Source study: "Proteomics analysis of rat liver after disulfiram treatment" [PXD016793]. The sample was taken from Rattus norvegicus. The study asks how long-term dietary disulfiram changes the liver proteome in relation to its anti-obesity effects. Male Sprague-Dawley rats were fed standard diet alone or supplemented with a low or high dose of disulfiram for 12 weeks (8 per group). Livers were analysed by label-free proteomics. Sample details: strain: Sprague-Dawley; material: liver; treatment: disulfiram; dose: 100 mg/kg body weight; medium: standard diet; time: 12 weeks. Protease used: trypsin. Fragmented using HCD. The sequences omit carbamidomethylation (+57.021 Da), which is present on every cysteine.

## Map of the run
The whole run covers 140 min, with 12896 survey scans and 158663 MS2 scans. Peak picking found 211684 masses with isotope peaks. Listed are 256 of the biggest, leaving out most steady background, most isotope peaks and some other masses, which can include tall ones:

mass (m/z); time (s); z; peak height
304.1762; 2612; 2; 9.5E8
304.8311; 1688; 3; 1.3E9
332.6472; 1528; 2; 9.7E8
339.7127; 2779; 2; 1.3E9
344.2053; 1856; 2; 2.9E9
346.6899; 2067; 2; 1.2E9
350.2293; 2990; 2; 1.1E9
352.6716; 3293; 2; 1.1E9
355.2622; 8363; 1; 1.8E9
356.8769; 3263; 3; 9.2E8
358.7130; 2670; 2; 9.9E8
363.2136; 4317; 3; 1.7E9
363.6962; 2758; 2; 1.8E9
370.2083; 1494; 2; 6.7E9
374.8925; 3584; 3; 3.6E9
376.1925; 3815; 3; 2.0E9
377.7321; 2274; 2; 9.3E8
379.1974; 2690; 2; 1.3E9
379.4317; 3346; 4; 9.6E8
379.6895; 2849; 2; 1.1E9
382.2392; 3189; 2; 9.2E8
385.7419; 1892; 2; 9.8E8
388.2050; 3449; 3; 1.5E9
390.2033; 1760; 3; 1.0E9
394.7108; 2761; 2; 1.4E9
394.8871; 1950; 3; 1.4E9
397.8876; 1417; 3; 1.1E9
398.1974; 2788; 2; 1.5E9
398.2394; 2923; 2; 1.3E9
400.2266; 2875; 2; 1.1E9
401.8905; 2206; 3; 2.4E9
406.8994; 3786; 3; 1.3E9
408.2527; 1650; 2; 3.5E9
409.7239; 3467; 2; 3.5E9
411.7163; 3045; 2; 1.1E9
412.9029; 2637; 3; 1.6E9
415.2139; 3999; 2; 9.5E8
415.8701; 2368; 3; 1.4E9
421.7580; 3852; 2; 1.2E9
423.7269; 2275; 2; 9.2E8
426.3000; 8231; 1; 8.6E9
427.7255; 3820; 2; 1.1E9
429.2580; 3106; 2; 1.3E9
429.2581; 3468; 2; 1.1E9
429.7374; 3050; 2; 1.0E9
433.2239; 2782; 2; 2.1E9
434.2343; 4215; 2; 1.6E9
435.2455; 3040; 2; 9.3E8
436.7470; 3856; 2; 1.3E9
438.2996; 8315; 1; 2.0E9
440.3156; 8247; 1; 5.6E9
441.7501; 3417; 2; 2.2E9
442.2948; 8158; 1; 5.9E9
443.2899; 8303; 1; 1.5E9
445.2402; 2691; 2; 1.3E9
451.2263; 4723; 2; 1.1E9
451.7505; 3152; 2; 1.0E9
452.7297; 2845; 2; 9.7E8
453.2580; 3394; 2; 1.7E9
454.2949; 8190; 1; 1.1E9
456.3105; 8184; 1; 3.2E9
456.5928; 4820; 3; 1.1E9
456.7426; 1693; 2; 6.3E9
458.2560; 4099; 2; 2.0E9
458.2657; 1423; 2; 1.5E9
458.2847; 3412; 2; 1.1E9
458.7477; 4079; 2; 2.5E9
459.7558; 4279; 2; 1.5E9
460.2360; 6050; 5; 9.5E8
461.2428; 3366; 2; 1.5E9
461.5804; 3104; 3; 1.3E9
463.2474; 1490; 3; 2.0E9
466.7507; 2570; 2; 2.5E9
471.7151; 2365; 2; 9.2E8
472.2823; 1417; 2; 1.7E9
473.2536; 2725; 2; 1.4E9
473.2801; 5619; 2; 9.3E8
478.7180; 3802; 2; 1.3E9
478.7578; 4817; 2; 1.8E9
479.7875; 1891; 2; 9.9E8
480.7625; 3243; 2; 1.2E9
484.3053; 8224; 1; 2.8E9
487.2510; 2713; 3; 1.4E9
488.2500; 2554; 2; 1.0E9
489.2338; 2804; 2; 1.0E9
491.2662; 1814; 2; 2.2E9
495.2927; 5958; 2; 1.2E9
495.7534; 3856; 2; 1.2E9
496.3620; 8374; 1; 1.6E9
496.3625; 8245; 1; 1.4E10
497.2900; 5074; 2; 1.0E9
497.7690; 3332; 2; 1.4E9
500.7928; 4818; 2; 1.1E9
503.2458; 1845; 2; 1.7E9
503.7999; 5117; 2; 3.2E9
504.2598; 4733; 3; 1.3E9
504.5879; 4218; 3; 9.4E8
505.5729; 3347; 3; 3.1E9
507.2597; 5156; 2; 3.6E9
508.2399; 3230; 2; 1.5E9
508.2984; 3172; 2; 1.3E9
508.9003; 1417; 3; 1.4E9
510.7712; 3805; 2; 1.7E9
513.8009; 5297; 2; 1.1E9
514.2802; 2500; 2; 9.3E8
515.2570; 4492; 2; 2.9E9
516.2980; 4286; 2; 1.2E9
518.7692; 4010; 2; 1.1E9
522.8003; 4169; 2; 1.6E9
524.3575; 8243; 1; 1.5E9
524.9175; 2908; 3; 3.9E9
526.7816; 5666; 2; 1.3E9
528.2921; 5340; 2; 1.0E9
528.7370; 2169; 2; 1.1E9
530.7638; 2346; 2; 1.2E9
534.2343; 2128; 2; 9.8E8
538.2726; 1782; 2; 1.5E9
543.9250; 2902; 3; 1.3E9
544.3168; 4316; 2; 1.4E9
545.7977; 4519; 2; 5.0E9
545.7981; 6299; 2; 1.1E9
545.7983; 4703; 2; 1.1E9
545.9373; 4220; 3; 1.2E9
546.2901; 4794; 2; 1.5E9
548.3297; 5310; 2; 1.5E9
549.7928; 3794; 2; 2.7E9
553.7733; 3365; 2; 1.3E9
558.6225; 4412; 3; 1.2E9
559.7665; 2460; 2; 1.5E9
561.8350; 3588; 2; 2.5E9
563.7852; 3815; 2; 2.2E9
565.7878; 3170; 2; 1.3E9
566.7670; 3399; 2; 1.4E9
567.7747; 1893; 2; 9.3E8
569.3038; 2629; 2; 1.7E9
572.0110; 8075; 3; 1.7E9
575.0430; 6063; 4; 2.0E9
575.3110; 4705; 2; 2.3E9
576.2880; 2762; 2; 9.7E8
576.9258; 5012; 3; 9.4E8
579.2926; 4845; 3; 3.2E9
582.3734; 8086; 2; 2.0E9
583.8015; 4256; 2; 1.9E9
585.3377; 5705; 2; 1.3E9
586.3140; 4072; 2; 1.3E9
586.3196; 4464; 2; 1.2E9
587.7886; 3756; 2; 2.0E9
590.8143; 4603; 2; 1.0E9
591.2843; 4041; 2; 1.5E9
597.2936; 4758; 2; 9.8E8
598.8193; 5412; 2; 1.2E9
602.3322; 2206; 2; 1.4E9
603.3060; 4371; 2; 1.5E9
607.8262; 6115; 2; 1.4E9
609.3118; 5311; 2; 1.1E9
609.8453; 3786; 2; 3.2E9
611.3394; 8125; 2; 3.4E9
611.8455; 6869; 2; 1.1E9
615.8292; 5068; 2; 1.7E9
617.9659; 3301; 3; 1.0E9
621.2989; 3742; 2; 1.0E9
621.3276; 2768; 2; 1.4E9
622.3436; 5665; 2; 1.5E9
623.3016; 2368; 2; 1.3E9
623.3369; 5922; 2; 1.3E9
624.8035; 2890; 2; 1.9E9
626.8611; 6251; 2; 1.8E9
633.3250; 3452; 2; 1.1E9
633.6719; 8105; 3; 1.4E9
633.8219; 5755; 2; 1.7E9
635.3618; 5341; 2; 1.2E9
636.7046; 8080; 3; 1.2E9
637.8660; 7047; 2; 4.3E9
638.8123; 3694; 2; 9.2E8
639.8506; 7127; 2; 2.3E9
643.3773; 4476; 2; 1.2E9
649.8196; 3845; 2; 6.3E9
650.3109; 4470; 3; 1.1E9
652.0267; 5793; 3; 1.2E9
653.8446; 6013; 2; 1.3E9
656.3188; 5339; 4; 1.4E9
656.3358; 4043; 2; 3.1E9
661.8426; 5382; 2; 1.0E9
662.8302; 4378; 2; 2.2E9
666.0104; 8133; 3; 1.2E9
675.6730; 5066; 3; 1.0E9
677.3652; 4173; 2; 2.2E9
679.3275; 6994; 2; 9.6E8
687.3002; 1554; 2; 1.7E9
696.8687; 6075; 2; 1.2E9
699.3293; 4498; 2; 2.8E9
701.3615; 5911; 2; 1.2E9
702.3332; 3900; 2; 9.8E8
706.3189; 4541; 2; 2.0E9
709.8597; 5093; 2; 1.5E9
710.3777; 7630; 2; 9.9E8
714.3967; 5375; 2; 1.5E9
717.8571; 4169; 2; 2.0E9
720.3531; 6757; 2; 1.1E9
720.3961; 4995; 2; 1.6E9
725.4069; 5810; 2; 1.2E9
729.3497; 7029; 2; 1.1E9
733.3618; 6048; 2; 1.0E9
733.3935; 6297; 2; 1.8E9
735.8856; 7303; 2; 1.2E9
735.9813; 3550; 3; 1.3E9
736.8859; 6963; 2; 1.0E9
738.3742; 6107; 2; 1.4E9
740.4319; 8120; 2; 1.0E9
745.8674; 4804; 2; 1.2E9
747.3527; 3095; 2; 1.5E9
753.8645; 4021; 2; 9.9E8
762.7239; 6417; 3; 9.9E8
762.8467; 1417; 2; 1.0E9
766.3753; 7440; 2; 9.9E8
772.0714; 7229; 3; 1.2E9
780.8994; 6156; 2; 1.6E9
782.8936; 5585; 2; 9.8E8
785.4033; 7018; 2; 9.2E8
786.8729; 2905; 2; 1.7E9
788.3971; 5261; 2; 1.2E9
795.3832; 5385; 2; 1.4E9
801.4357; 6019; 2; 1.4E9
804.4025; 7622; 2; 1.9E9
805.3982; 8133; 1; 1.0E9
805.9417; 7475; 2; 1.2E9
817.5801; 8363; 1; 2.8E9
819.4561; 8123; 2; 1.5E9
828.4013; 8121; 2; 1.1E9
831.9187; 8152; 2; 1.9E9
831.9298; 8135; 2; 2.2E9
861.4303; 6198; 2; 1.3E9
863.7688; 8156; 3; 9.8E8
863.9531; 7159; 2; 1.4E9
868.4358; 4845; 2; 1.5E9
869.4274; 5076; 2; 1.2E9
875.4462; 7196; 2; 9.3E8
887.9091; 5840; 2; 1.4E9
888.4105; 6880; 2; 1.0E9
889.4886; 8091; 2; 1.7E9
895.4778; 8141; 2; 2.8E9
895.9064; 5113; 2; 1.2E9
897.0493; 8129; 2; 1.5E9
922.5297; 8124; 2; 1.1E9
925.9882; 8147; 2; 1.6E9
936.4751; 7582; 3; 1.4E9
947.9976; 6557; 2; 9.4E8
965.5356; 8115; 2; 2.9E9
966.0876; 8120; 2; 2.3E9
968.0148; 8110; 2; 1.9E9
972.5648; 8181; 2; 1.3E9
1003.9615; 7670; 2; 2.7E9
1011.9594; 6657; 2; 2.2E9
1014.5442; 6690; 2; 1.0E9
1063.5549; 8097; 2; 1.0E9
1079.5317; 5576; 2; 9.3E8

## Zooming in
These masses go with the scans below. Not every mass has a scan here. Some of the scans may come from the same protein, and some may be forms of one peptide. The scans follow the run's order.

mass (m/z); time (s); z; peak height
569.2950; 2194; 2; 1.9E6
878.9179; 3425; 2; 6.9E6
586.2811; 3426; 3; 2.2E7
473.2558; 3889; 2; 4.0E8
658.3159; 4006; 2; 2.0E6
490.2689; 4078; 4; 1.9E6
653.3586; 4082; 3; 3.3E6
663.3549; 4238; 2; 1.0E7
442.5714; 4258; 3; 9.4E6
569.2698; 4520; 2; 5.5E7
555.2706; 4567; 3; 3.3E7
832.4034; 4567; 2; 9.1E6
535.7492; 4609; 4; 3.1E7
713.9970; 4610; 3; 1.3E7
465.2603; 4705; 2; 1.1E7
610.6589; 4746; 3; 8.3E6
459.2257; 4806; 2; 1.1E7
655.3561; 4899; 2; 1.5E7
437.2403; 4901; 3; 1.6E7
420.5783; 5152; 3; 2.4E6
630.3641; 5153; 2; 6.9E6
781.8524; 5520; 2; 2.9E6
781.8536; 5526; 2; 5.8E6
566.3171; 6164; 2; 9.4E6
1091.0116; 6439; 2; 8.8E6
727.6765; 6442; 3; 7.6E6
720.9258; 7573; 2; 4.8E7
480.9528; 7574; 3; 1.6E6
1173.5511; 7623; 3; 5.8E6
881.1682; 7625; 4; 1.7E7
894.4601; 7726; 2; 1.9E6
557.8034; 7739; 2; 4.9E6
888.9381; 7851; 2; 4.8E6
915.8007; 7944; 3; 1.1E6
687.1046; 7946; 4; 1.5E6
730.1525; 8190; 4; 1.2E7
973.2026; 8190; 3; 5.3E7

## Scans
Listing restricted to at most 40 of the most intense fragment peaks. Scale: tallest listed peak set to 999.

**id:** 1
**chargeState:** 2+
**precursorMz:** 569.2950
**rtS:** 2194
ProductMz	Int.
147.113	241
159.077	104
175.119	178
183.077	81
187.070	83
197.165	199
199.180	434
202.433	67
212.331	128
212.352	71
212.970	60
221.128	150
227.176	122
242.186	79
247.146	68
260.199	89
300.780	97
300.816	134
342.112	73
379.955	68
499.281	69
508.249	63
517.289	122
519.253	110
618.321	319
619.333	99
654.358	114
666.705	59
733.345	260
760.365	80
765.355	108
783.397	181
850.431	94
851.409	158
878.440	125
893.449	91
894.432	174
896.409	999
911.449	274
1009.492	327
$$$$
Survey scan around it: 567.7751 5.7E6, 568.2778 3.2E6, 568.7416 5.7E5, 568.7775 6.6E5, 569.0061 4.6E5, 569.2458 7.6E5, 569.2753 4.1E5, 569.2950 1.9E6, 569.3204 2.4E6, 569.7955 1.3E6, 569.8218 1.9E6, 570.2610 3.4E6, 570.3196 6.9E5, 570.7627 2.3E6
Matched peaks: 175.119 (y1 +R), 519.253 (y4 +EQS), 618.321 (y5 +V), 733.345 (y6 +D), 896.409 (y7 +Y), 1009.492 (y8 +I), 242.186 (b2 +KI)
Candidate peptides:
1. KIYDVEQSR (confidence 90%)

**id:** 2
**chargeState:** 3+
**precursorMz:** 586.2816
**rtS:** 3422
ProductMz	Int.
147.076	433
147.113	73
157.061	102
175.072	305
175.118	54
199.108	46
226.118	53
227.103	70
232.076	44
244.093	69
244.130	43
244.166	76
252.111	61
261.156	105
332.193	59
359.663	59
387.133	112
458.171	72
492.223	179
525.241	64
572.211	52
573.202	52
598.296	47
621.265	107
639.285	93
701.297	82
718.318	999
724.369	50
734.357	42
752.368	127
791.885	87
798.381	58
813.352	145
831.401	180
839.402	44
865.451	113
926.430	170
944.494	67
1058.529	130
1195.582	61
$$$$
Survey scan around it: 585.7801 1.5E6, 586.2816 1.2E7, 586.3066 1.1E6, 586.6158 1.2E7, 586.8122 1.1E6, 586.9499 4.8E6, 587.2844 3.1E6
Matched peaks: 147.113 (y1 +K), 261.156 (y2 +N), 332.193 (y3 +A), 492.223 (y4 +C), 621.265 (y5 +E), 718.318 (y6 +P), 359.663 (y6 2+), 831.401 (y7 +L), 944.494 (y8 +I), 1058.529 (y9 +N), 1195.582 (y10 +H), 598.296 (y10 2+), 791.885 (y14 2+), 175.072 (b2 +SS), 813.352 (b8), 926.430 (b9 +I), 244.130 (y2-NH3), 701.297 (y6-NH3), 157.061 (b2-H2O), 244.093 (b3-H2O), 147.076 (a2), 199.108 (int PE-CO), 227.103 (int PE), 232.076 (int CA), 252.111 (int HN), 387.133 (int PEC), 458.171 (int PECA), 572.211 (int PECAN)
Candidate peptides:
1. SSSSNVHNILPECANK (confidence 99%)

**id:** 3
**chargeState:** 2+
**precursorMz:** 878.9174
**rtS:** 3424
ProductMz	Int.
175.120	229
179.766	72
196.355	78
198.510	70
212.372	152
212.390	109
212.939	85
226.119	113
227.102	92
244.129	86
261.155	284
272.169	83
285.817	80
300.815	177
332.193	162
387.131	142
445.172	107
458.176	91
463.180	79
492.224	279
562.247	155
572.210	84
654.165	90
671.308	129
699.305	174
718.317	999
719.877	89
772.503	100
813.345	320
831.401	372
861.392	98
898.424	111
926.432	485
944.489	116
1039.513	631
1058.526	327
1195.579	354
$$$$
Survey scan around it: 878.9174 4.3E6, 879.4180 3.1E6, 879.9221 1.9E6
The same neutral mass as scan 2, in a different charge state and at about the same time. The peaks in common include scan 2's y2, y3, y4, y6, y7, y8, y9 and y10.
Matched peaks: 261.155 (y2 +NK), 332.193 (y3 +A), 492.224 (y4 +C), 718.317 (y6 +PE), 831.401 (y7 +L), 944.489 (y8 +I), 1058.526 (y9 +N), 1195.579 (y10 +H), 463.180 (b5), 562.247 (b6 +V), 699.305 (b7 +H), 813.345 (b8 +N), 926.432 (b9 +I), 1039.513 (b10 +L), 244.129 (y2-NH3), 445.172 (b5-H2O), 671.308 (a7), 227.102 (int PE), 387.131 (int PEC), 572.210 (int PECAN)
Candidate peptides:
1. SSSSNVHNILPECANK (confidence 99%)

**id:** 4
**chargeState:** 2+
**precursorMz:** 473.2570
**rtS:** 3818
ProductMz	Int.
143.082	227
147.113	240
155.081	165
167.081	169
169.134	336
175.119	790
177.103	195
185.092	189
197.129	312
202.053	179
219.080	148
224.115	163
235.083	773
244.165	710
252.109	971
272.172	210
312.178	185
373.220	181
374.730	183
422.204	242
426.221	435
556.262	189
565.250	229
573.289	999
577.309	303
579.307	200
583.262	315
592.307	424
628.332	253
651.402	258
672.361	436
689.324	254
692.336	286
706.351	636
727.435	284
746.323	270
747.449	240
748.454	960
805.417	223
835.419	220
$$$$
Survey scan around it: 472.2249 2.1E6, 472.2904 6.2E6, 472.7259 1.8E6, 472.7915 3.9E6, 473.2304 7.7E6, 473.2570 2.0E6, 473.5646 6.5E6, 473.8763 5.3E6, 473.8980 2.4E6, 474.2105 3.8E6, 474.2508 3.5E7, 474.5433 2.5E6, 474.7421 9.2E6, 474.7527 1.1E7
Matched peaks: 147.113 (y1 +K), 244.165 (y2 +P), 727.435 (y7), 219.080 (b2 +AM(+15.99)), 155.081 (b2-CH4SO)
Candidate peptides:
1. AM(+15.99)EAIGLPK (confidence 90%)
Probable co-eluting peptide: NHPSFYVFNHR, charge 3, m/z 473.23; its peaks: 175.119 (y1), 252.109 (b2), 312.178 (y2), 426.221 (y3), 573.289 (y4), 583.262 (b5), 672.361 (y5), 746.323 (b6), 835.419 (y6)

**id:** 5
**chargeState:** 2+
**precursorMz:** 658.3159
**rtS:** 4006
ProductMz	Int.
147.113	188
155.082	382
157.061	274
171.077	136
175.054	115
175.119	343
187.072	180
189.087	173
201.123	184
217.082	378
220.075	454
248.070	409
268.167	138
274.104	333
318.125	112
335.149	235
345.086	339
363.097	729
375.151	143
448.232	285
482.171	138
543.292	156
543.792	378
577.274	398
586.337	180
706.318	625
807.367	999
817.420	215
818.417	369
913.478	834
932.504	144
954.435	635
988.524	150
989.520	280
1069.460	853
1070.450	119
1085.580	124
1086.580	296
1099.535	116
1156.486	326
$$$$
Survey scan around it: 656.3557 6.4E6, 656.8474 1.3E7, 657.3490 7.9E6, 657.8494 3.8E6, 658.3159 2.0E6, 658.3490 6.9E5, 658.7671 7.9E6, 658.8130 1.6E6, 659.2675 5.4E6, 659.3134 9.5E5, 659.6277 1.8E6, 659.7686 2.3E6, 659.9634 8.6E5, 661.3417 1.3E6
Matched peaks: 147.113 (y1 +K), 586.337 (y5), 913.478 (y8 +PTE), 1099.535 (y10 +GE), 217.082 (b2 +TD), 274.104 (b3 +G), 1070.450 (b10), 448.232 (y8-H2O 2+), 189.087 (a2)
Candidate peptides:
1. TDGEPTEGPWVK (confidence 90%)
Probable co-eluting peptide: CSDFTEEICR, charge 2, m/z 658.77; its peaks: 175.119 (y1), 248.070 (b2), 335.149 (y2), 363.097 (b3), 577.274 (y4), 706.318 (y5), 807.367 (y6), 954.435 (y7), 1069.460 (y8)

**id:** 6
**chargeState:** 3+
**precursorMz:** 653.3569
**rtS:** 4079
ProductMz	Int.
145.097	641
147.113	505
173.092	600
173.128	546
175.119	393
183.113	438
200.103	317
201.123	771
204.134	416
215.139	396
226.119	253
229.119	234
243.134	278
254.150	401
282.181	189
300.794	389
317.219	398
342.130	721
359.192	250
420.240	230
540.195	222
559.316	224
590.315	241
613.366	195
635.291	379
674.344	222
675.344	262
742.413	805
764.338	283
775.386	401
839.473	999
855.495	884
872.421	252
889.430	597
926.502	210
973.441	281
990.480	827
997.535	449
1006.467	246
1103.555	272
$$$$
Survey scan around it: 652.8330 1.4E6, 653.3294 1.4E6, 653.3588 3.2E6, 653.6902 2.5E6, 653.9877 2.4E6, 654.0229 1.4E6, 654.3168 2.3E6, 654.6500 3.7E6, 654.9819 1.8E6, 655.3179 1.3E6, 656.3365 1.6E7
Matched peaks: 147.113 (y1 +K), 317.219 (y3 +GI), 559.316 (y5 +NQ), 674.344 (y6 +D), 775.386 (y7 +T), 889.430 (y8 +N), 990.480 (y9 +T), 1103.555 (y10 +L), 613.366 (b6), 742.413 (b7 +E), 855.495 (b8 +I), 872.421 (y8-NH3), 973.441 (y9-NH3)
Candidate peptides:
1. KKGGEIEILTNTDNQGIK (confidence 99%)

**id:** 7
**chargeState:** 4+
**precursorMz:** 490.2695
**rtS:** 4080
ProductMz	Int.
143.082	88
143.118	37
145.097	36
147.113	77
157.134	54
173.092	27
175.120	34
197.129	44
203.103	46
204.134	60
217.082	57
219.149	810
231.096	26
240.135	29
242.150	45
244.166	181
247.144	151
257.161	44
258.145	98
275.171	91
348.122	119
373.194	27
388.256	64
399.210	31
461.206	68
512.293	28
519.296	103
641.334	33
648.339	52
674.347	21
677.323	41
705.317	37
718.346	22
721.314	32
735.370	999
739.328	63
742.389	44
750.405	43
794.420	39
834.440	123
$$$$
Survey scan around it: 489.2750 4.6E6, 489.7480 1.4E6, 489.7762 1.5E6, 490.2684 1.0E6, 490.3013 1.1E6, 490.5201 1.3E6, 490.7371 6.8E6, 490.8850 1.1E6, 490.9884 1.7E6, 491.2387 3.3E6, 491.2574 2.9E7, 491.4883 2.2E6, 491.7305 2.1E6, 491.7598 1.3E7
Matched peaks: 147.113 (y1 +K), 674.347 (y6), 794.420 (y14 2+)
Candidate peptides:
1. KKGGEIEILTNTDNQGIK (confidence 60%)
2. EQRPELRKSVSSTVWR (confidence 10%)
Probable co-eluting peptide: FVSEMLQK, charge 2, m/z 491.26; its peaks: 247.144 (b2), 275.171 (y2), 388.256 (y3), 519.296 (y4), 648.339 (y5), 735.370 (y6), 834.440 (y7)

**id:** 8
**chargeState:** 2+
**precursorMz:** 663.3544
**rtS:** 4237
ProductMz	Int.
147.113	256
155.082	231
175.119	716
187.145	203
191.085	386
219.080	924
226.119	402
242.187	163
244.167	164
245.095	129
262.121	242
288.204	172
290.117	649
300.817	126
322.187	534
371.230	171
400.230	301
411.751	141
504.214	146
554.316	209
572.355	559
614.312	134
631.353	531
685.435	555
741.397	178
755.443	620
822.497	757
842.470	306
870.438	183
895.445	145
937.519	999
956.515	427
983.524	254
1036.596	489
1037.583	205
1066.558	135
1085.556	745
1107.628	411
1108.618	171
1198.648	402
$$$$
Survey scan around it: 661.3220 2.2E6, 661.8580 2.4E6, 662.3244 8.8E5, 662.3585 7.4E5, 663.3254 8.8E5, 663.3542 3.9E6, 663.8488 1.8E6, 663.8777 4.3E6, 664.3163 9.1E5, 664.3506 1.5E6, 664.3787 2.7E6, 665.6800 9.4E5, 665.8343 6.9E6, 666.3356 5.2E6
Matched peaks: 175.119 (y1 +R), 288.204 (y2 +L), 572.355 (y5 +NAV), 685.435 (y6 +I), 822.497 (y7 +H), 411.751 (y7 2+), 937.519 (y8 +D), 1036.596 (y9 +V), 1107.628 (y10 +A), 554.316 (y10 2+), 219.080 (b2 +M(+15.99)A), 290.117 (b3 +A), 504.214 (b5 +VD), 155.082 (b2-CH4SO), 226.119 (b3-CH4SO), 191.085 (a2), 262.121 (a3), 631.353 (precursor-CH4SO 2+)
Candidate peptides:
1. M(+15.99)AAVDHINAVLR (confidence 99%)

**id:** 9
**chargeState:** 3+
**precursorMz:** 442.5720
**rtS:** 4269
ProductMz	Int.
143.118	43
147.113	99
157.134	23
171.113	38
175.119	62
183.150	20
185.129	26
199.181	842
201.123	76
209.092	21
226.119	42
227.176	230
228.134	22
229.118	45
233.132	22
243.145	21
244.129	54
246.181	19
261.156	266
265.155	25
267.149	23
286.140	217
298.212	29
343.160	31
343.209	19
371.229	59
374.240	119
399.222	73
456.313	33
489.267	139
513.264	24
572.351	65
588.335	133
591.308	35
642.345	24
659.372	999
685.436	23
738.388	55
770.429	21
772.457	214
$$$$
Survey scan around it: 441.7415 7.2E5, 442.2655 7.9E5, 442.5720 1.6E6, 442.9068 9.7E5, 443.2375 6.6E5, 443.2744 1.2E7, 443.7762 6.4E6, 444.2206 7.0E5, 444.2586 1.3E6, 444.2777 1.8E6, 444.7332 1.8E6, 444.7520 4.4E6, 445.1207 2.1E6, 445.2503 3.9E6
Same neutral mass as scan 8, in a different charge state. Shared peaks include scan 8's y1, y5 and y6.
Matched peaks: 175.119 (y1 +R), 572.351 (y5), 685.436 (y6 +I), 226.119 (b3-CH4SO)
Candidate peptides:
1. M(+15.99)AAVDHINAVLR (confidence 90%)

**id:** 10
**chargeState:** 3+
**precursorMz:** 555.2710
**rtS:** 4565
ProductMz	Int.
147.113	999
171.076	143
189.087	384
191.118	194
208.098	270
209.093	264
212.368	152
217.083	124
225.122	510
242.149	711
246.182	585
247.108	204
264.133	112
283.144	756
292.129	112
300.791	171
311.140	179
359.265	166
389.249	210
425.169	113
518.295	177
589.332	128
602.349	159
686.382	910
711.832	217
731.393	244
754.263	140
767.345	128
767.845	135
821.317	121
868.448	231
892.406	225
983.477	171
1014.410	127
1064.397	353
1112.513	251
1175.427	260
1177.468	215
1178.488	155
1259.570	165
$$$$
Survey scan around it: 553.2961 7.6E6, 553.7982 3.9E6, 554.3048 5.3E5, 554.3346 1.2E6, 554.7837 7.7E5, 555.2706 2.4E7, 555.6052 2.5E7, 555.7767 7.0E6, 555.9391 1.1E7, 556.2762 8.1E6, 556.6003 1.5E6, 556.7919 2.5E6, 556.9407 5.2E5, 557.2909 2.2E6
Matched peaks: 147.113 (y1 +K), 246.182 (y2 +V), 359.265 (y3 +I), 602.349 (y5 +NE), 731.393 (y6 +E), 868.448 (y7 +H), 983.477 (y8 +D), 1112.513 (y9 +E), 711.832 (y11 2+ +YF), 242.149 (b2 +LQ), 767.345 (y12-NH3 2+), 225.122 (b2-NH3), 264.133 (int QY-CO), 283.144 (int YF-CO), 292.129 (int QY), 311.140 (int YF), 767.845 (y12-NH3 2+ M+1)
Candidate peptides:
1. LQYFEDHENEIVK (confidence 99%)

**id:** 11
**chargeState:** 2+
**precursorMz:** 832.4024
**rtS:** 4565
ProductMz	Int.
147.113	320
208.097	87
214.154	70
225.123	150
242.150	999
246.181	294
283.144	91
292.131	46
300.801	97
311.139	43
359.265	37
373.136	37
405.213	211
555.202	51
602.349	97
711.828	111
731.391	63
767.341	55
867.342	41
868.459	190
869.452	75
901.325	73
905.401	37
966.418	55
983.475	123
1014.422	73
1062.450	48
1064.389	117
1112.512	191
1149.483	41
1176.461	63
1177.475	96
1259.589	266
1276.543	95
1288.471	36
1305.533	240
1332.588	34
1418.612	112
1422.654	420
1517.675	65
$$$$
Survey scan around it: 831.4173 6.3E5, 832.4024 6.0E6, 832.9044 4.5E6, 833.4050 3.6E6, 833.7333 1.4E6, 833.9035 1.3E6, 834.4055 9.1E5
Same neutral mass as scan 10, in a different charge state and at about the same time. The peaks in common include scan 10's y2, y3, y5, y6, y7, y8, y9 and y11 2+.
Matched peaks: 147.113 (y1 +K), 246.181 (y2 +V), 359.265 (y3 +I), 602.349 (y5 +NE), 731.391 (y6 +E), 868.459 (y7 +H), 983.475 (y8 +D), 1112.512 (y9 +E), 1259.589 (y10 +F), 1422.654 (y11 +Y), 711.828 (y11 2+), 242.150 (b2 +LQ), 405.213 (b3 +Y), 1062.450 (b8), 1305.533 (b10 +NE), 1418.612 (b11 +I), 1517.675 (b12 +V), 767.341 (y12-NH3 2+), 225.123 (b2-NH3), 214.154 (a2), 283.144 (int YF-CO), 311.139 (int YF), 373.136 (int ENE)
Candidate peptides:
1. LQYFEDHENEIVK (confidence 99%)

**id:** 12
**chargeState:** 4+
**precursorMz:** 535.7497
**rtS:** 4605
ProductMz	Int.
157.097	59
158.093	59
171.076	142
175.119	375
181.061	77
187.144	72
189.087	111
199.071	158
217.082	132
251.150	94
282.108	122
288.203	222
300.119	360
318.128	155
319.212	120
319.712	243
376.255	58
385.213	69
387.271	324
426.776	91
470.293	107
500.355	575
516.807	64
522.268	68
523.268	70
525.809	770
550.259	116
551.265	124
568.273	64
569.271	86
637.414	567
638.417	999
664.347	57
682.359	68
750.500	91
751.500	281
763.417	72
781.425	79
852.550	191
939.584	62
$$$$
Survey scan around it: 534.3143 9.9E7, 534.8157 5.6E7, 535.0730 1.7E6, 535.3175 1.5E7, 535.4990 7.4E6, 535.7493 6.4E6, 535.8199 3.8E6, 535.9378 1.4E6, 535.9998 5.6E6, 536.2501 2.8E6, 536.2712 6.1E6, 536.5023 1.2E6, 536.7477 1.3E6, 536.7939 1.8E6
Matched peaks: none made
Candidate peptides: unassigned

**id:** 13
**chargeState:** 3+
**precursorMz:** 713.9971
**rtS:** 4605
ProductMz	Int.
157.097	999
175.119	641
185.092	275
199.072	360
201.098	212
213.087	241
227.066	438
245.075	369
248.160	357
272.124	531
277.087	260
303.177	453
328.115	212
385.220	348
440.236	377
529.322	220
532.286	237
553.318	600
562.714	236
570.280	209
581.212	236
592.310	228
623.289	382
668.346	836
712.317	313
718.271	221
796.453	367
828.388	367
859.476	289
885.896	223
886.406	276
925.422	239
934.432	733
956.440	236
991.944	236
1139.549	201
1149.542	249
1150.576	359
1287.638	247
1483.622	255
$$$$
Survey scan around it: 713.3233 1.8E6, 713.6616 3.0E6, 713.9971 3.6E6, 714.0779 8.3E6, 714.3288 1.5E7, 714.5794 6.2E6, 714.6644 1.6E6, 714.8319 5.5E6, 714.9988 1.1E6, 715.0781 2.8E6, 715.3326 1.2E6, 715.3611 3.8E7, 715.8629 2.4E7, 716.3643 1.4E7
Matched peaks: 248.160 (y2 +TK), 385.220 (y3 +H), 532.286 (y4 +F), 859.476 (y7 +DVL), 1150.576 (y9 +YQ), 1287.638 (y10 +H), 828.388 (y13 2+ +CAH), 885.896 (y14 2+ +D), 934.432 (y15 2+ +P), 623.289 (y15 3+), 991.944 (y16 2+ +D), 157.097 (b2 +GV), 272.124 (b3 +D), 925.422 (y15-H2O 2+), 328.115 (int DPD), 581.212 (int PDCAH), 718.271 (int PDCAHH), 886.406 (y14 2+ M+1)
Candidate peptides:
1. GVDPDCAHHYQDVLFHTK with an M+1 precursor (confidence 99%)

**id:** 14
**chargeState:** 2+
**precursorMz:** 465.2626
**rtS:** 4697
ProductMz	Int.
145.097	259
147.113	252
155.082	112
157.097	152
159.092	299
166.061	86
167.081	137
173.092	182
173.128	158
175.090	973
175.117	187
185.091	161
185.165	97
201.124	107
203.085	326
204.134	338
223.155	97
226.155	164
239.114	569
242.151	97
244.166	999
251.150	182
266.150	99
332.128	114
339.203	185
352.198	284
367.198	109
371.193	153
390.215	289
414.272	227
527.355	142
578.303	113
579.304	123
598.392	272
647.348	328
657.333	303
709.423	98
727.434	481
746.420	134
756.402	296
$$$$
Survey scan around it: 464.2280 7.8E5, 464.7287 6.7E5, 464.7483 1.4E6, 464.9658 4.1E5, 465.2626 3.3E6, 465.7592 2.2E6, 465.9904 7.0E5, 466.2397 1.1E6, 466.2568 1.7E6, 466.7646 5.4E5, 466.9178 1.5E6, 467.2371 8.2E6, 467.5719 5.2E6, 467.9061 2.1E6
Relative to scan 4, the neutral mass is about 15.99 Da lighter. Recurring here: that scan's y1, y2 and y7. Shifted by that mass: scan 4's b2 to 203.085.
Matched peaks: 147.113 (y1 +K), 244.166 (y2 +P), 414.272 (y4 +GL), 527.355 (y5 +I), 598.392 (y6 +A), 727.434 (y7 +E), 203.085 (b2 +AM), 332.128 (b3 +E), 226.155 (y2-H2O), 709.423 (y7-H2O), 175.090 (a2), 242.151 (int AIG), 371.193 (int EAIG)
Candidate peptides:
1. AMEAIGLPK (confidence 90%)

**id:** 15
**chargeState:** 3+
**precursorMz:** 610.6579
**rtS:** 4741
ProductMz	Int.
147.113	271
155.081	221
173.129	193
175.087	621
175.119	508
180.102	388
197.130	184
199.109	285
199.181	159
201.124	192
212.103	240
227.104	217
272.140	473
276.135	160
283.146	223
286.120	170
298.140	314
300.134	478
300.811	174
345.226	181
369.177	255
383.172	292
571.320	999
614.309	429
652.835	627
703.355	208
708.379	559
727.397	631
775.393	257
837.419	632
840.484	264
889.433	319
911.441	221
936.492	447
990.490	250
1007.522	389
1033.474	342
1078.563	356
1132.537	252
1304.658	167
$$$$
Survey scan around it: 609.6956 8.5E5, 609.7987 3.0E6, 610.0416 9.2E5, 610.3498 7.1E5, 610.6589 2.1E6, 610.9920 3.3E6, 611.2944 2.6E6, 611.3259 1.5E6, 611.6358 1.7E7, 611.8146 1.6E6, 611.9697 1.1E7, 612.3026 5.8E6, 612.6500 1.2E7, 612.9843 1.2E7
Relative to scan 6, the neutral mass is about 128.10 Da lighter. Shared peaks include scan 6's y1, y7, y8 and y9. Moved by the same mass: scan 6's b7 to 614.309 (b6 here), b8 to 727.397 (b7 here).
Matched peaks: 147.113 (y1 +K), 775.393 (y7), 889.433 (y8 +N), 990.490 (y9 +T), 614.309 (b6), 727.397 (b7 +I), 840.484 (b8 +L)
Candidate peptides:
1. KGGEIEILTNTDNQGIK (confidence 90%)

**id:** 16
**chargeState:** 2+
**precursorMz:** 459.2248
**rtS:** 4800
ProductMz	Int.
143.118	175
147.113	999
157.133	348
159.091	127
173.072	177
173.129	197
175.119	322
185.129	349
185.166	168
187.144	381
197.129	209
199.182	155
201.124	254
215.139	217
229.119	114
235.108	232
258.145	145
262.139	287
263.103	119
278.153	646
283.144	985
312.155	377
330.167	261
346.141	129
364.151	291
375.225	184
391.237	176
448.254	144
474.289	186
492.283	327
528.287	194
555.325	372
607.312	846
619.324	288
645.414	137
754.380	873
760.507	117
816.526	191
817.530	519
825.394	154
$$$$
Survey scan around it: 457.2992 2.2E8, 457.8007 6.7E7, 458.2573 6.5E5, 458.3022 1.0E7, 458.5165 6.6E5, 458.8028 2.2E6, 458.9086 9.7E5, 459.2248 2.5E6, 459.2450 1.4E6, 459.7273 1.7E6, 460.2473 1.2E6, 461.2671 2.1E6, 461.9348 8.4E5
Matched peaks: 147.113 (y1 +K), 278.153 (y2 +M), 391.237 (y3 +L), 492.283 (y4 +T), 607.312 (y5 +D), 754.380 (y6 +F), 283.144 (a2), 312.155 (int DTL-H2O), 330.167 (int DTL), 346.141 (int FDT-H2O), 364.151 (int FDT)
Candidate peptides:
1. YFDTLMK (confidence 99%)

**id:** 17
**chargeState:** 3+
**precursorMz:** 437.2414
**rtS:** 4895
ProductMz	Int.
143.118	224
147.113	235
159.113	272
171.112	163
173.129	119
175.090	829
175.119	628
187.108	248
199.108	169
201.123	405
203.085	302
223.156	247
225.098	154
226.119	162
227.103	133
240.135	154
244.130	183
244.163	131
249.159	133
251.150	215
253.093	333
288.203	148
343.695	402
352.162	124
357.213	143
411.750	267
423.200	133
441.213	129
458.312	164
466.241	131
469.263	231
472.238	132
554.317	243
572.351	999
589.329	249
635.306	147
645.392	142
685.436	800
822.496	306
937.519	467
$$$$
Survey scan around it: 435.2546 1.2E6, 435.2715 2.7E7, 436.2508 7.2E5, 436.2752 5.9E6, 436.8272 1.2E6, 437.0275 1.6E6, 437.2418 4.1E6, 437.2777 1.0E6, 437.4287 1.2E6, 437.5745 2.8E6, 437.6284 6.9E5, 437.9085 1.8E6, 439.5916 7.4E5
Against scan 9, the neutral mass is about 15.99 Da lighter. Recurring here: scan 9's y1, y5 and y6.
Matched peaks: 175.119 (y1 +R), 288.203 (y2 +L), 458.312 (y4 +AV), 572.351 (y5 +N), 685.436 (y6 +I), 822.496 (y7 +H), 411.750 (y7 2+), 937.519 (y8 +D), 469.263 (y8 2+), 554.317 (y10 2+ +AV), 203.085 (b2 +MA), 175.090 (a2), 143.118 (int AV-CO), 171.112 (int AV), 223.156 (int HI-CO), 225.098 (int DH-CO), 251.150 (int HI), 253.093 (int DH), 352.162 (int VDH), 423.200 (int AVDH)
Candidate peptides:
1. MAAVDHINAVLR (confidence 99%)

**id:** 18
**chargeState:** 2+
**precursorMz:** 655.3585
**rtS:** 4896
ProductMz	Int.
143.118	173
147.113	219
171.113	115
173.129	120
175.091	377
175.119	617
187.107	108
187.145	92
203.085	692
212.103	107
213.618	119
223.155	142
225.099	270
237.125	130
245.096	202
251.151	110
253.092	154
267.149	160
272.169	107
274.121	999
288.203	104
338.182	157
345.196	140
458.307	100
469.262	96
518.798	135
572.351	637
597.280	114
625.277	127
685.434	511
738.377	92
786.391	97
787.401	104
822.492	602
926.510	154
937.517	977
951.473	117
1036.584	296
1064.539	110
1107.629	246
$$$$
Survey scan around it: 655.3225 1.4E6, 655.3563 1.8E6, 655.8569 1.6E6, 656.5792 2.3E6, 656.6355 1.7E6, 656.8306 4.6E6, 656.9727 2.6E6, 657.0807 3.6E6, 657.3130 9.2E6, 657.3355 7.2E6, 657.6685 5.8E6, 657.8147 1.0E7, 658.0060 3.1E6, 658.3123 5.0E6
The same neutral mass as scan 17, in a different charge state and at about the same time. Shared peaks include scan 17's y1, y2, y4, y5, y6, y7, y8 and y8 2+.
Matched peaks: 175.119 (y1 +R), 288.203 (y2 +L), 458.307 (y4 +AV), 572.351 (y5 +N), 685.434 (y6 +I), 822.492 (y7 +H), 937.517 (y8 +D), 469.262 (y8 2+), 1036.584 (y9 +V), 518.798 (y9 2+), 1107.629 (y10 +A), 203.085 (b2 +MA), 274.121 (b3 +A), 625.277 (b6 +VDH), 175.091 (a2), 597.280 (a6), 143.118 (int AV-CO), 171.113 (int AV), 223.155 (int HI-CO), 225.099 (int DH-CO), 251.151 (int HI), 253.092 (int DH)
Candidate peptides:
1. MAAVDHINAVLR (confidence 99%)

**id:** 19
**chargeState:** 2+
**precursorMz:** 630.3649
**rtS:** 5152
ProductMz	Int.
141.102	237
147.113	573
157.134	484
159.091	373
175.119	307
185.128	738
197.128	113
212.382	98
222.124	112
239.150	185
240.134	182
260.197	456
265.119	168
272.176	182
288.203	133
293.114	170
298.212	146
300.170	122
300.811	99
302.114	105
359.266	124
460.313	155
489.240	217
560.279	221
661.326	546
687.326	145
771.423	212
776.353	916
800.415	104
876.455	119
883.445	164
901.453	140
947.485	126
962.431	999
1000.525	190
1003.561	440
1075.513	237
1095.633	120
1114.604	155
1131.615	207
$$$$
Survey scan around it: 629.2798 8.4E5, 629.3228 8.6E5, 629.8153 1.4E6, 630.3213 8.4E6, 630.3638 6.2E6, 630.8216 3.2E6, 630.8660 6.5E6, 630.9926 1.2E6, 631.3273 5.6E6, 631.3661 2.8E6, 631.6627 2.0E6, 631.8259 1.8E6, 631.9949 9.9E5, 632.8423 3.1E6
Matched peaks: 147.113 (y1 +K), 260.197 (y2 +L), 359.266 (y3 +V), 460.313 (y4 +T), 1003.561 (y9), 1131.615 (y10 +Q), 687.326 (b6), 800.415 (b7 +L), 901.453 (b8 +T), 1000.525 (b9 +V), 1114.604 (y10-NH3), 239.150 (b2-H2O), 240.134 (b2-NH3), 883.445 (b8-H2O)
Candidate peptides:
1. KQSDDILTVLK (confidence 99%)
Probable co-eluting peptide: LAIWDTAGQER, charge 2, m/z 630.32; its peaks: 175.119 (y1), 185.128 (b2), 298.212 (b3), 489.240 (y4), 560.279 (y5), 661.326 (y6), 776.353 (y7), 962.431 (y8), 1075.513 (y9)

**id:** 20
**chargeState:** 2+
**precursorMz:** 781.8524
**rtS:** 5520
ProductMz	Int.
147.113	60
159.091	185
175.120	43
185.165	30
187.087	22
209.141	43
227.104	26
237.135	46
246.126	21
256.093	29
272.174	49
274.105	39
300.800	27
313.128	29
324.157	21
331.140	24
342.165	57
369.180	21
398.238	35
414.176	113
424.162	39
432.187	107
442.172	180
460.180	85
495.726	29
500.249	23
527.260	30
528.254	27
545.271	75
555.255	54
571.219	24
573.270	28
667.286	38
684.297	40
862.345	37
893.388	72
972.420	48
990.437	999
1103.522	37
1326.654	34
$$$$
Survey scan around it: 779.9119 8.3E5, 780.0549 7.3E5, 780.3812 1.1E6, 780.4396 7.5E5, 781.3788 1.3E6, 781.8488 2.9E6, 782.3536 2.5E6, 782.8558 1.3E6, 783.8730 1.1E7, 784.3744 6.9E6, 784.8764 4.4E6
Matched peaks: 147.113 (y1 +K), 667.286 (y5), 893.388 (y7 +PE), 990.437 (y8 +P), 495.726 (y8 2+), 1103.522 (y9 +I), 274.105 (b3 +EGS), 460.180 (b4 +W), 573.270 (b5 +I), 972.420 (y8-H2O), 256.093 (b3-H2O), 442.172 (b4-H2O), 555.255 (b5-H2O), 432.187 (a4), 545.271 (a5), 227.104 (int PE), 313.128 (int GSW-H2O), 324.157 (int PPE), 331.140 (int GSW), 571.219 (int PPESC), 159.091 (imm. W)
Candidate peptides:
1. EGSWIPPESCLCK (confidence 99%)

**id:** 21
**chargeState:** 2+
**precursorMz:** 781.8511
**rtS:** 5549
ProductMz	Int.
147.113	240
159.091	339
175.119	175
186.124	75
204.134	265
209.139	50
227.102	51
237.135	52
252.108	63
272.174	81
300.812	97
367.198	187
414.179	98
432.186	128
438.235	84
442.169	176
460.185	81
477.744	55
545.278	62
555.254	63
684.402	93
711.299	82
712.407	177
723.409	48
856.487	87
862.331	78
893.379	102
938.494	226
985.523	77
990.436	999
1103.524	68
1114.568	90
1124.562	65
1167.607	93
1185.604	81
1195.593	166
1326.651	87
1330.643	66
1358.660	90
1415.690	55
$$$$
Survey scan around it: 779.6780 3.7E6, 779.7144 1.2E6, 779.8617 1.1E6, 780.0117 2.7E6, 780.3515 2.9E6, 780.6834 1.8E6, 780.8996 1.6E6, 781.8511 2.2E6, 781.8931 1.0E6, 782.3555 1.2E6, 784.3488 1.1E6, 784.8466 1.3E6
Same precursor as scan 20 and at about the same time. The peaks in common include scan 20's b4, y1, y7, y8 and y9.
Matched peaks: 147.113 (y1 +K), 893.379 (y7), 990.436 (y8 +P), 1103.524 (y9 +I), 460.185 (b4), 442.169 (b4-H2O), 555.254 (b5-H2O), 432.186 (a4), 159.091 (imm. W)
Candidate peptides:
1. EGSWIPPESCLCK (confidence 90%)

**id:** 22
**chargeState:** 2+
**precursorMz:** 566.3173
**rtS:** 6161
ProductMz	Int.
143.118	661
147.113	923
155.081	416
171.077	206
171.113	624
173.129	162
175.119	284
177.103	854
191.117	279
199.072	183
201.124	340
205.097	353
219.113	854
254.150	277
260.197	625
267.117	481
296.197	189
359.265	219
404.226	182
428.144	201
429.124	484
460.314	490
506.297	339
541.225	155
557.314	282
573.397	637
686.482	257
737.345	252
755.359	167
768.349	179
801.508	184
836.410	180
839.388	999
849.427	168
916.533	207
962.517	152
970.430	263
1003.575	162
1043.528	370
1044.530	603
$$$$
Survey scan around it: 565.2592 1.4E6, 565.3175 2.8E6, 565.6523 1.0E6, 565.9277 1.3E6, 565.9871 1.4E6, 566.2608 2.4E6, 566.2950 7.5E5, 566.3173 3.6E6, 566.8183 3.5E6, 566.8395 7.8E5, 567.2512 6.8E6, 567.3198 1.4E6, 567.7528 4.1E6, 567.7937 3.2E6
Compared with scan 19, this peptide measures about 128.10 Da lighter. Recurring here: that scan's y1, y2, y3, y4 and y9.
Matched peaks: 147.113 (y1 +K), 260.197 (y2 +L), 359.265 (y3 +V), 460.314 (y4 +T), 573.397 (y5 +L), 686.482 (y6 +I), 801.508 (y7 +D), 916.533 (y8 +D), 1003.575 (y9 +S), 199.072 (b2-NH3), 428.144 (b4-H2O), 429.124 (b4-NH3), 541.225 (b5-H2O), 755.359 (b7-H2O), 557.314 (precursor-H2O 2+)
Candidate peptides:
1. QSDDILTVLK (confidence 99%)

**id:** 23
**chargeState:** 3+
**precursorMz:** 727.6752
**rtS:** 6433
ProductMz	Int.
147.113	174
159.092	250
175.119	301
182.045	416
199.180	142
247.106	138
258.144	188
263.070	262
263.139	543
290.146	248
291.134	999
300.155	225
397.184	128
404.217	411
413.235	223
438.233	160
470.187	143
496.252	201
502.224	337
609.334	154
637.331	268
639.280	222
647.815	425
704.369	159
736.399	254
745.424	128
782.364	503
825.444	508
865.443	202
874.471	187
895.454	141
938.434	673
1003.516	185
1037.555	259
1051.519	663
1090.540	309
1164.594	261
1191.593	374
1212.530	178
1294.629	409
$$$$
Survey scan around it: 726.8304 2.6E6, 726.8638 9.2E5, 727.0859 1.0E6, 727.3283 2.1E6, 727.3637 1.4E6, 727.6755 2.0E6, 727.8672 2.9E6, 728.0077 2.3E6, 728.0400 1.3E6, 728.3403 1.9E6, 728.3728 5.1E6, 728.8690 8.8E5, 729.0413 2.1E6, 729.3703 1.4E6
Matched peaks: 147.113 (y1 +K), 438.233 (y3 +YQ), 782.364 (y6 +SQE), 895.454 (y7 +L), 1212.530 (y10 +DDS), 397.184 (b4), 496.252 (b5 +V), 609.334 (b6 +L), 258.144 (y2-NH3)
Candidate peptides:
1. NPNAVLTCVDDSLSQEYQK (confidence 90%)

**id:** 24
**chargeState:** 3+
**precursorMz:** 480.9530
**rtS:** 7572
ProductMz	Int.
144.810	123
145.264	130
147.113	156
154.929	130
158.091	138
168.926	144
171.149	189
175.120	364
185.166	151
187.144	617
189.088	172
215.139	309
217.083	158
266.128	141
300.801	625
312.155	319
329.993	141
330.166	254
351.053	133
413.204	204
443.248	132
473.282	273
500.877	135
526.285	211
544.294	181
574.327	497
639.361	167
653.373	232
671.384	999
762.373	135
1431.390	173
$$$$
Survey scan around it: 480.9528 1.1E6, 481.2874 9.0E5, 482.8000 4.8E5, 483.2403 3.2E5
Matched peaks: 175.120 (y1 +R), 473.282 (y4 +ANI), 574.327 (y5 +T), 671.384 (y6 +P), 215.139 (b2 +TL), 330.166 (b3 +D), 544.294 (b5 +TL), 158.091 (y1-NH3), 653.373 (y6-H2O), 312.155 (b3-H2O), 413.204 (b4-H2O), 526.285 (b5-H2O), 639.361 (b6-H2O), 187.144 (a2), 189.088 (int DT-CO), 217.083 (int DT), 443.248 (int LDTL)
Candidate peptides:
1. TLDTLLLPTANIR (confidence 99%)

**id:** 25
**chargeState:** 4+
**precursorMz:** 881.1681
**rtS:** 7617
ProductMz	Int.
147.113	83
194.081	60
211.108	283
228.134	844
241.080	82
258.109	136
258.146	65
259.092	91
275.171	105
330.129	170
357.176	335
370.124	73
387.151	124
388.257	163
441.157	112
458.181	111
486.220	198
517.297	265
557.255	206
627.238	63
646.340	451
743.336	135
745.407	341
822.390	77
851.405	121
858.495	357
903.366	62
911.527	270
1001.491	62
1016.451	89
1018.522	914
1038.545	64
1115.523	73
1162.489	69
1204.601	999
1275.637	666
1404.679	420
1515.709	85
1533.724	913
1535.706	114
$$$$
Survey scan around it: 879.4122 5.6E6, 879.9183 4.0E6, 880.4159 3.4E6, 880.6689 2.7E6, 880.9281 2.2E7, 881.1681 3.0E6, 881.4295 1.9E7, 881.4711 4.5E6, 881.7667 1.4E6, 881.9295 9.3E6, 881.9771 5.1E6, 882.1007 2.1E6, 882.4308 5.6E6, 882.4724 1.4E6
Matched peaks: none made
Candidate peptides: no peptide assigned

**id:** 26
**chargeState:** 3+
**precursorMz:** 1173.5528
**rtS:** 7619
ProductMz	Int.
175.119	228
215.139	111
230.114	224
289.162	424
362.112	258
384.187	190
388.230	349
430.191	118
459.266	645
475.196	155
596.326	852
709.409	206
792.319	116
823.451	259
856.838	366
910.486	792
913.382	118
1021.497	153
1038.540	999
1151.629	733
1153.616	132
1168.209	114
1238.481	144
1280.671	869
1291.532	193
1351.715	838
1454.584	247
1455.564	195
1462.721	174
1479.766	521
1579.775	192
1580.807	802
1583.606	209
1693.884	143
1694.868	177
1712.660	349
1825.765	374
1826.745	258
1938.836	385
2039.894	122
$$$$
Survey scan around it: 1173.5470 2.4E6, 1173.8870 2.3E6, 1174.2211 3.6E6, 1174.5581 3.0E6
Matched peaks: 175.119 (y1 +R), 289.162 (y2 +N), 388.230 (y3 +V), 459.266 (y4 +A), 596.326 (y5 +H), 709.409 (y6 +I), 823.451 (y7 +N), 910.486 (y8 +S), 1038.540 (y9 +Q), 1151.629 (y10 +I), 1280.671 (y11 +E), 1351.715 (y12 +A), 1479.766 (y13 +Q), 1580.807 (y14 +T), 1693.884 (y15 +L), 362.112 (b3 +NSC), 475.196 (b4 +I), 1291.532 (b11), 1454.584 (b12 +Y), 792.319 (b13 2+ +E), 1712.660 (b14 +E), 856.838 (b14 2+), 1825.765 (b15 +L), 913.382 (b15 2+), 1938.836 (b16 +L), 2039.894 (b17 +T), 215.139 (int LT), 230.114 (int TQ), 430.191 (int TQAE)
Candidate peptides:
1. NSCISEEERDAYEELLTQAEIQSNIHAVNR (confidence 99%)

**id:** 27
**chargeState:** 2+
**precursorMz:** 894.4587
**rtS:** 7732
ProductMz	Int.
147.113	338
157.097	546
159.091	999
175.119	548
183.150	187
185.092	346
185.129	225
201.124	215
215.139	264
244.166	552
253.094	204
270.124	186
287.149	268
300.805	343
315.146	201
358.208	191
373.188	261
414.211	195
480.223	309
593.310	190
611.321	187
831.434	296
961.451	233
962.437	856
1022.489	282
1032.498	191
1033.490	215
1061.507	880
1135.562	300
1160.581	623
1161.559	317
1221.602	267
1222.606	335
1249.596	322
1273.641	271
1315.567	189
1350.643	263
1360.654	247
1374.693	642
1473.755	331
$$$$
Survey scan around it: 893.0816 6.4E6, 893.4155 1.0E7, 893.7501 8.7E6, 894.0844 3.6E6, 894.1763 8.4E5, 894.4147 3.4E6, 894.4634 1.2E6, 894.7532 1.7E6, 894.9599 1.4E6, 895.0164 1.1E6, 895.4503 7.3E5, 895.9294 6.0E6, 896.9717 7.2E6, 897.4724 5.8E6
Matched peaks: 175.119 (y1 +R), 962.437 (y8), 1061.507 (y9 +V), 1160.581 (y10 +V), 1273.641 (y11 +L), 1374.693 (y12 +T), 1473.755 (y13 +V), 315.146 (b2 +QW), 414.211 (b3 +V), 611.321 (b5-NH3), 287.149 (a2), 157.097 (int VG), 201.124 (int VT), 215.139 (int TL), 159.091 (imm. W)
Candidate peptides:
1. QWVTLVVGVNECLDR (confidence 99%)

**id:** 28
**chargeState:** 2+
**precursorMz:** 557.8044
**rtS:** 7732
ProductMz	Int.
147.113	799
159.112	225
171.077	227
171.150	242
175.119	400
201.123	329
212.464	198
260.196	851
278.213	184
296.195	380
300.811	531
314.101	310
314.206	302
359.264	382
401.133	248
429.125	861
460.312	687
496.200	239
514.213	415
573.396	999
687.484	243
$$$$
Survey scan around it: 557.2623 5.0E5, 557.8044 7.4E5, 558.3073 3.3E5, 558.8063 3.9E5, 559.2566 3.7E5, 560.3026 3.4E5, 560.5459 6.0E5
Compared with scan 22, the neutral mass is about 17.03 Da lighter. Recurring here: scan 22's y1, y2, y3, y4 and y5.
Matched peaks: 147.113 (y1 +K), 260.196 (y2 +L), 359.264 (y3 +V), 460.312 (y4 +T), 573.396 (y5 +L), 314.101 (b3 +(-17.03)-QSD), 429.125 (b4 +D), 171.077 (a2), 401.133 (a4), 201.123 (int TV), 296.195 (int LTV-H2O), 314.206 (int LTV)
Candidate peptides:
1. (-17.03)-QSDDILTVLK (confidence 99%)

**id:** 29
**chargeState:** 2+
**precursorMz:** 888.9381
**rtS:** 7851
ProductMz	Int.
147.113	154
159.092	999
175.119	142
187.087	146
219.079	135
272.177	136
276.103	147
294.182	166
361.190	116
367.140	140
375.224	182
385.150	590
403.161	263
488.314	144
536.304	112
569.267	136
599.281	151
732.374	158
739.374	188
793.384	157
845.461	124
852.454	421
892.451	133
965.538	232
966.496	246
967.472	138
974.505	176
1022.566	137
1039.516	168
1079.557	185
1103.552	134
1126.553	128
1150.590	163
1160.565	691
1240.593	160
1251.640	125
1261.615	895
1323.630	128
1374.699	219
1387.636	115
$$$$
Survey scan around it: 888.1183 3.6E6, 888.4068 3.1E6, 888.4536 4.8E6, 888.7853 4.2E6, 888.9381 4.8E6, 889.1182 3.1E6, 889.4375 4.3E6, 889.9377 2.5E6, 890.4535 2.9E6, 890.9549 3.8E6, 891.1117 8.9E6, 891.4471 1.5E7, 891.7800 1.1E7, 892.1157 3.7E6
Matched peaks: 147.113 (y1 +K), 375.224 (y3 +VE), 732.374 (y6 +EDI), 845.461 (y7 +I), 974.505 (y8 +E), 1103.552 (y9 +E), 1160.565 (y10 +G), 1261.615 (y11 +T), 1374.699 (y12 +L), 403.161 (b3 +ESW), 385.150 (b3-H2O), 599.281 (b5-H2O), 159.092 (imm. W)
Candidate peptides:
1. ESWLTGEEIEDIVEK (confidence 90%)

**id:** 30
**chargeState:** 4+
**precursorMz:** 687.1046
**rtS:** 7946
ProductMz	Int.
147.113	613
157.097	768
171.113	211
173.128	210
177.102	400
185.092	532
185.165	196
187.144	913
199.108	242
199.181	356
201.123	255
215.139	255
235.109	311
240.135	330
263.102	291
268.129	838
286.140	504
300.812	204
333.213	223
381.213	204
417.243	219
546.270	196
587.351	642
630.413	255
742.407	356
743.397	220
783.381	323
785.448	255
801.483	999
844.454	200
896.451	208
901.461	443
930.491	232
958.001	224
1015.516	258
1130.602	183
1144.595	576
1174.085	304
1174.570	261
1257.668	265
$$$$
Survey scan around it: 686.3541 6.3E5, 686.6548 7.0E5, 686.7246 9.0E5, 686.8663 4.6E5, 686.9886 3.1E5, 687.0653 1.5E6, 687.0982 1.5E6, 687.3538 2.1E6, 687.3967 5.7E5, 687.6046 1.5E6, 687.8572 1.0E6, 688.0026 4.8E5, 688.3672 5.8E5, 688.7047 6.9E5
Matched peaks: 147.113 (y1 +K), 333.213 (y3 +SV), 630.413 (y6 +ALL), 901.461 (y16 2+), 958.001 (y17 2+ +L), 1174.085 (y21 2+), 185.092 (b2 +SP), 286.140 (b3 +T), 215.139 (y4-NH3 2+), 268.129 (b3-H2O), 381.213 (b4-H2O), 157.097 (a2)
Candidate peptides:
1. SPTIGFNNLDEAHVDRYADALLSVK (confidence 90%)
Probable co-eluting peptide: KEPLFGISTGNIITGLAAGAK, charge 3, m/z 686.73; its peaks: 417.243 (y5), 587.351 (y7), 801.483 (y9), 1144.595 (b11)

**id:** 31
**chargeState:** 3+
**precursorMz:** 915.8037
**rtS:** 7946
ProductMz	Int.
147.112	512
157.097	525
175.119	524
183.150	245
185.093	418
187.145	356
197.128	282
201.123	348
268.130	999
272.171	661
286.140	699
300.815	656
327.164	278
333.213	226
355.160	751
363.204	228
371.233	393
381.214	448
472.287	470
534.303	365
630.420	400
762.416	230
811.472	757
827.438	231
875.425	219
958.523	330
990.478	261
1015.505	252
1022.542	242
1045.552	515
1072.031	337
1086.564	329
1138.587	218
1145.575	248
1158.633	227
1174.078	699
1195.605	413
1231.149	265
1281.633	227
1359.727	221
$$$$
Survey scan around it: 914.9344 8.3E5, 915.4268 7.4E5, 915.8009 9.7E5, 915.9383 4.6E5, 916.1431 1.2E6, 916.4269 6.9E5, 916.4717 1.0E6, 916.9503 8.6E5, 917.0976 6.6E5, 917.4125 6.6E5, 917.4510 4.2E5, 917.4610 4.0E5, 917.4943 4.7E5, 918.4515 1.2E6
The same neutral mass as scan 30, in a different charge state and at about the same time. Recurring here: that scan's b2, b3, y1, y3, y6 and y21 2+.
Matched peaks: 147.112 (y1 +K), 333.213 (y3 +SV), 630.420 (y6 +ALL), 1072.031 (y19 2+), 1145.575 (y20 2+ +F), 1174.078 (y21 2+ +G), 185.093 (b2 +SP), 286.140 (b3 +T), 268.130 (b3-H2O), 381.214 (b4-H2O), 875.425 (b16-NH3 2+), 157.097 (a2)
Candidate peptides:
1. SPTIGFNNLDEAHVDRYADALLSVK (confidence 90%)

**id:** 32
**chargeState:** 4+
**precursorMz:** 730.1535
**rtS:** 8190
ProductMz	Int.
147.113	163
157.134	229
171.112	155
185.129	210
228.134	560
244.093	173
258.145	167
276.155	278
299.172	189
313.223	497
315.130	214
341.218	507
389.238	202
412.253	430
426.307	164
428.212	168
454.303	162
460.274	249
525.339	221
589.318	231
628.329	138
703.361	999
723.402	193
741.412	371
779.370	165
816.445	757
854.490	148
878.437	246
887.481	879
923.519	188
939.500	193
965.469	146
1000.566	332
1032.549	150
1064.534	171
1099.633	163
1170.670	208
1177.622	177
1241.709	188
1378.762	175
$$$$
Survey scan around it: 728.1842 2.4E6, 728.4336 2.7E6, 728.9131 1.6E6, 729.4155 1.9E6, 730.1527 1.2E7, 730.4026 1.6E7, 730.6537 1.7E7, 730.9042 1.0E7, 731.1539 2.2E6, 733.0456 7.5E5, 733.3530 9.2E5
Matched peaks: 147.113 (y1 +K), 276.155 (y2 +E), 389.238 (y3 +I), 460.274 (y4 +A), 589.318 (y5 +E), 703.361 (y6 +N), 816.445 (y7 +I), 887.481 (y8 +A), 1000.566 (y9 +I), 1099.633 (y10 +V), 1170.670 (y11 +A), 1241.709 (y12 +A), 1378.762 (y13 +H), 939.500 (y18 2+), 1032.549 (y20 2+ +SV), 171.112 (b2 +IG), 228.134 (b3 +G), 341.218 (b4 +I), 454.303 (b5 +L), 525.339 (b6 +A), 741.412 (b8 +SE), 854.490 (b9 +L), 258.145 (y2-H2O), 723.402 (b8-H2O), 923.519 (b10-H2O), 313.223 (a4), 426.307 (a5), 157.134 (int LA-CO), 185.129 (int LA), 244.093 (int NE), 299.172 (int AIN), 315.130 (int NEA), 412.253 (int IAIN), 428.212 (int AINE)
Candidate peptides:
1. IGGILASELSVDEAALHAAVIAINEAIEK (confidence 99%)

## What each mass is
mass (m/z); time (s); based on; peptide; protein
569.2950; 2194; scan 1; KIYDVEQSR; Iqgap2
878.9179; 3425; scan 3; SSSSNVHNILPECANK; Iqgap2
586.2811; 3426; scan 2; SSSSNVHNILPECANK; Iqgap2
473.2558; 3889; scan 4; AM(+15.99)EAIGLPK; Iqgap2
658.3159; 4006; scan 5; TDGEPTEGPWVK; Iqgap2
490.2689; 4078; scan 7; KKGGEIEILTNTDNQGIK (uncertain); Iqgap2, if the peptide is right
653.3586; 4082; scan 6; KKGGEIEILTNTDNQGIK; Iqgap2
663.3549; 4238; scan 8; M(+15.99)AAVDHINAVLR; Iqgap2
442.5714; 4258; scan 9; M(+15.99)AAVDHINAVLR; Iqgap2
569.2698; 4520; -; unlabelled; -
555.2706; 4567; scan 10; LQYFEDHENEIVK; Iqgap2
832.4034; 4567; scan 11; LQYFEDHENEIVK; Iqgap2
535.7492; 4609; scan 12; unlabelled; -
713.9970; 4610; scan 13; GVDPDCAHHYQDVLFHTK with an M+1 precursor; Iqgap2
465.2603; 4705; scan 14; AMEAIGLPK; Iqgap2
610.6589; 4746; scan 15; KGGEIEILTNTDNQGIK; Iqgap2
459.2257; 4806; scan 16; YFDTLMK; Iqgap2
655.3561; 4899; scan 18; MAAVDHINAVLR; Iqgap2
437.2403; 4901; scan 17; MAAVDHINAVLR; Iqgap2
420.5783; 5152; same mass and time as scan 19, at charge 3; KQSDDILTVLK; Iqgap2
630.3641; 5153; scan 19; KQSDDILTVLK; Iqgap2
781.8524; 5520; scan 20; EGSWIPPESCLCK; Iqgap2
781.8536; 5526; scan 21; EGSWIPPESCLCK; Iqgap2
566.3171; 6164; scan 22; QSDDILTVLK; Iqgap2
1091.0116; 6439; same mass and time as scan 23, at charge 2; NPNAVLTCVDDSLSQEYQK; Iqgap2
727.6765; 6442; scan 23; NPNAVLTCVDDSLSQEYQK; Iqgap2
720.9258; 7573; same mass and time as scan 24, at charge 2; TLDTLLLPTANIR; Iqgap2
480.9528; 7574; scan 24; TLDTLLLPTANIR; Iqgap2
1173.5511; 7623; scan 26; NSCISEEERDAYEELLTQAEIQSNIHAVNR; Iqgap2
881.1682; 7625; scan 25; unlabelled; -
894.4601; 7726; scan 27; QWVTLVVGVNECLDR; Iqgap2
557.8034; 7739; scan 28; (-17.03)-QSDDILTVLK; Iqgap2
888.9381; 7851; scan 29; ESWLTGEEIEDIVEK; Iqgap2
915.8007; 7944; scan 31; SPTIGFNNLDEAHVDRYADALLSVK; Iqgap2
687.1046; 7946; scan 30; SPTIGFNNLDEAHVDRYADALLSVK; Iqgap2
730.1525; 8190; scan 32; IGGILASELSVDEAALHAAVIAINEAIEK; Iqgap2
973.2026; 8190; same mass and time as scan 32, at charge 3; IGGILASELSVDEAALHAAVIAINEAIEK; Iqgap2

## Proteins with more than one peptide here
- Scans 1, 2, 3, 4, 5, 6, 8, 9, 10, 11, 13, 14, 15, 16, 17, 18, 19, 20, 21, 22, 23, 24, 26, 27, 28, 29, 30, 31 and 32: 20 peptides of IQ motif containing GTPase activating protein 2 (Iqgap2, A0A8I6AM38). These scans cover residues 91-99, 119-127, 199-227, 239-257, 274-315, 396-420, 472-502, 537-585, 591-602, 619-646, 744-756 and 855-872 of its 1575 residues. Scan 7 may belong here too.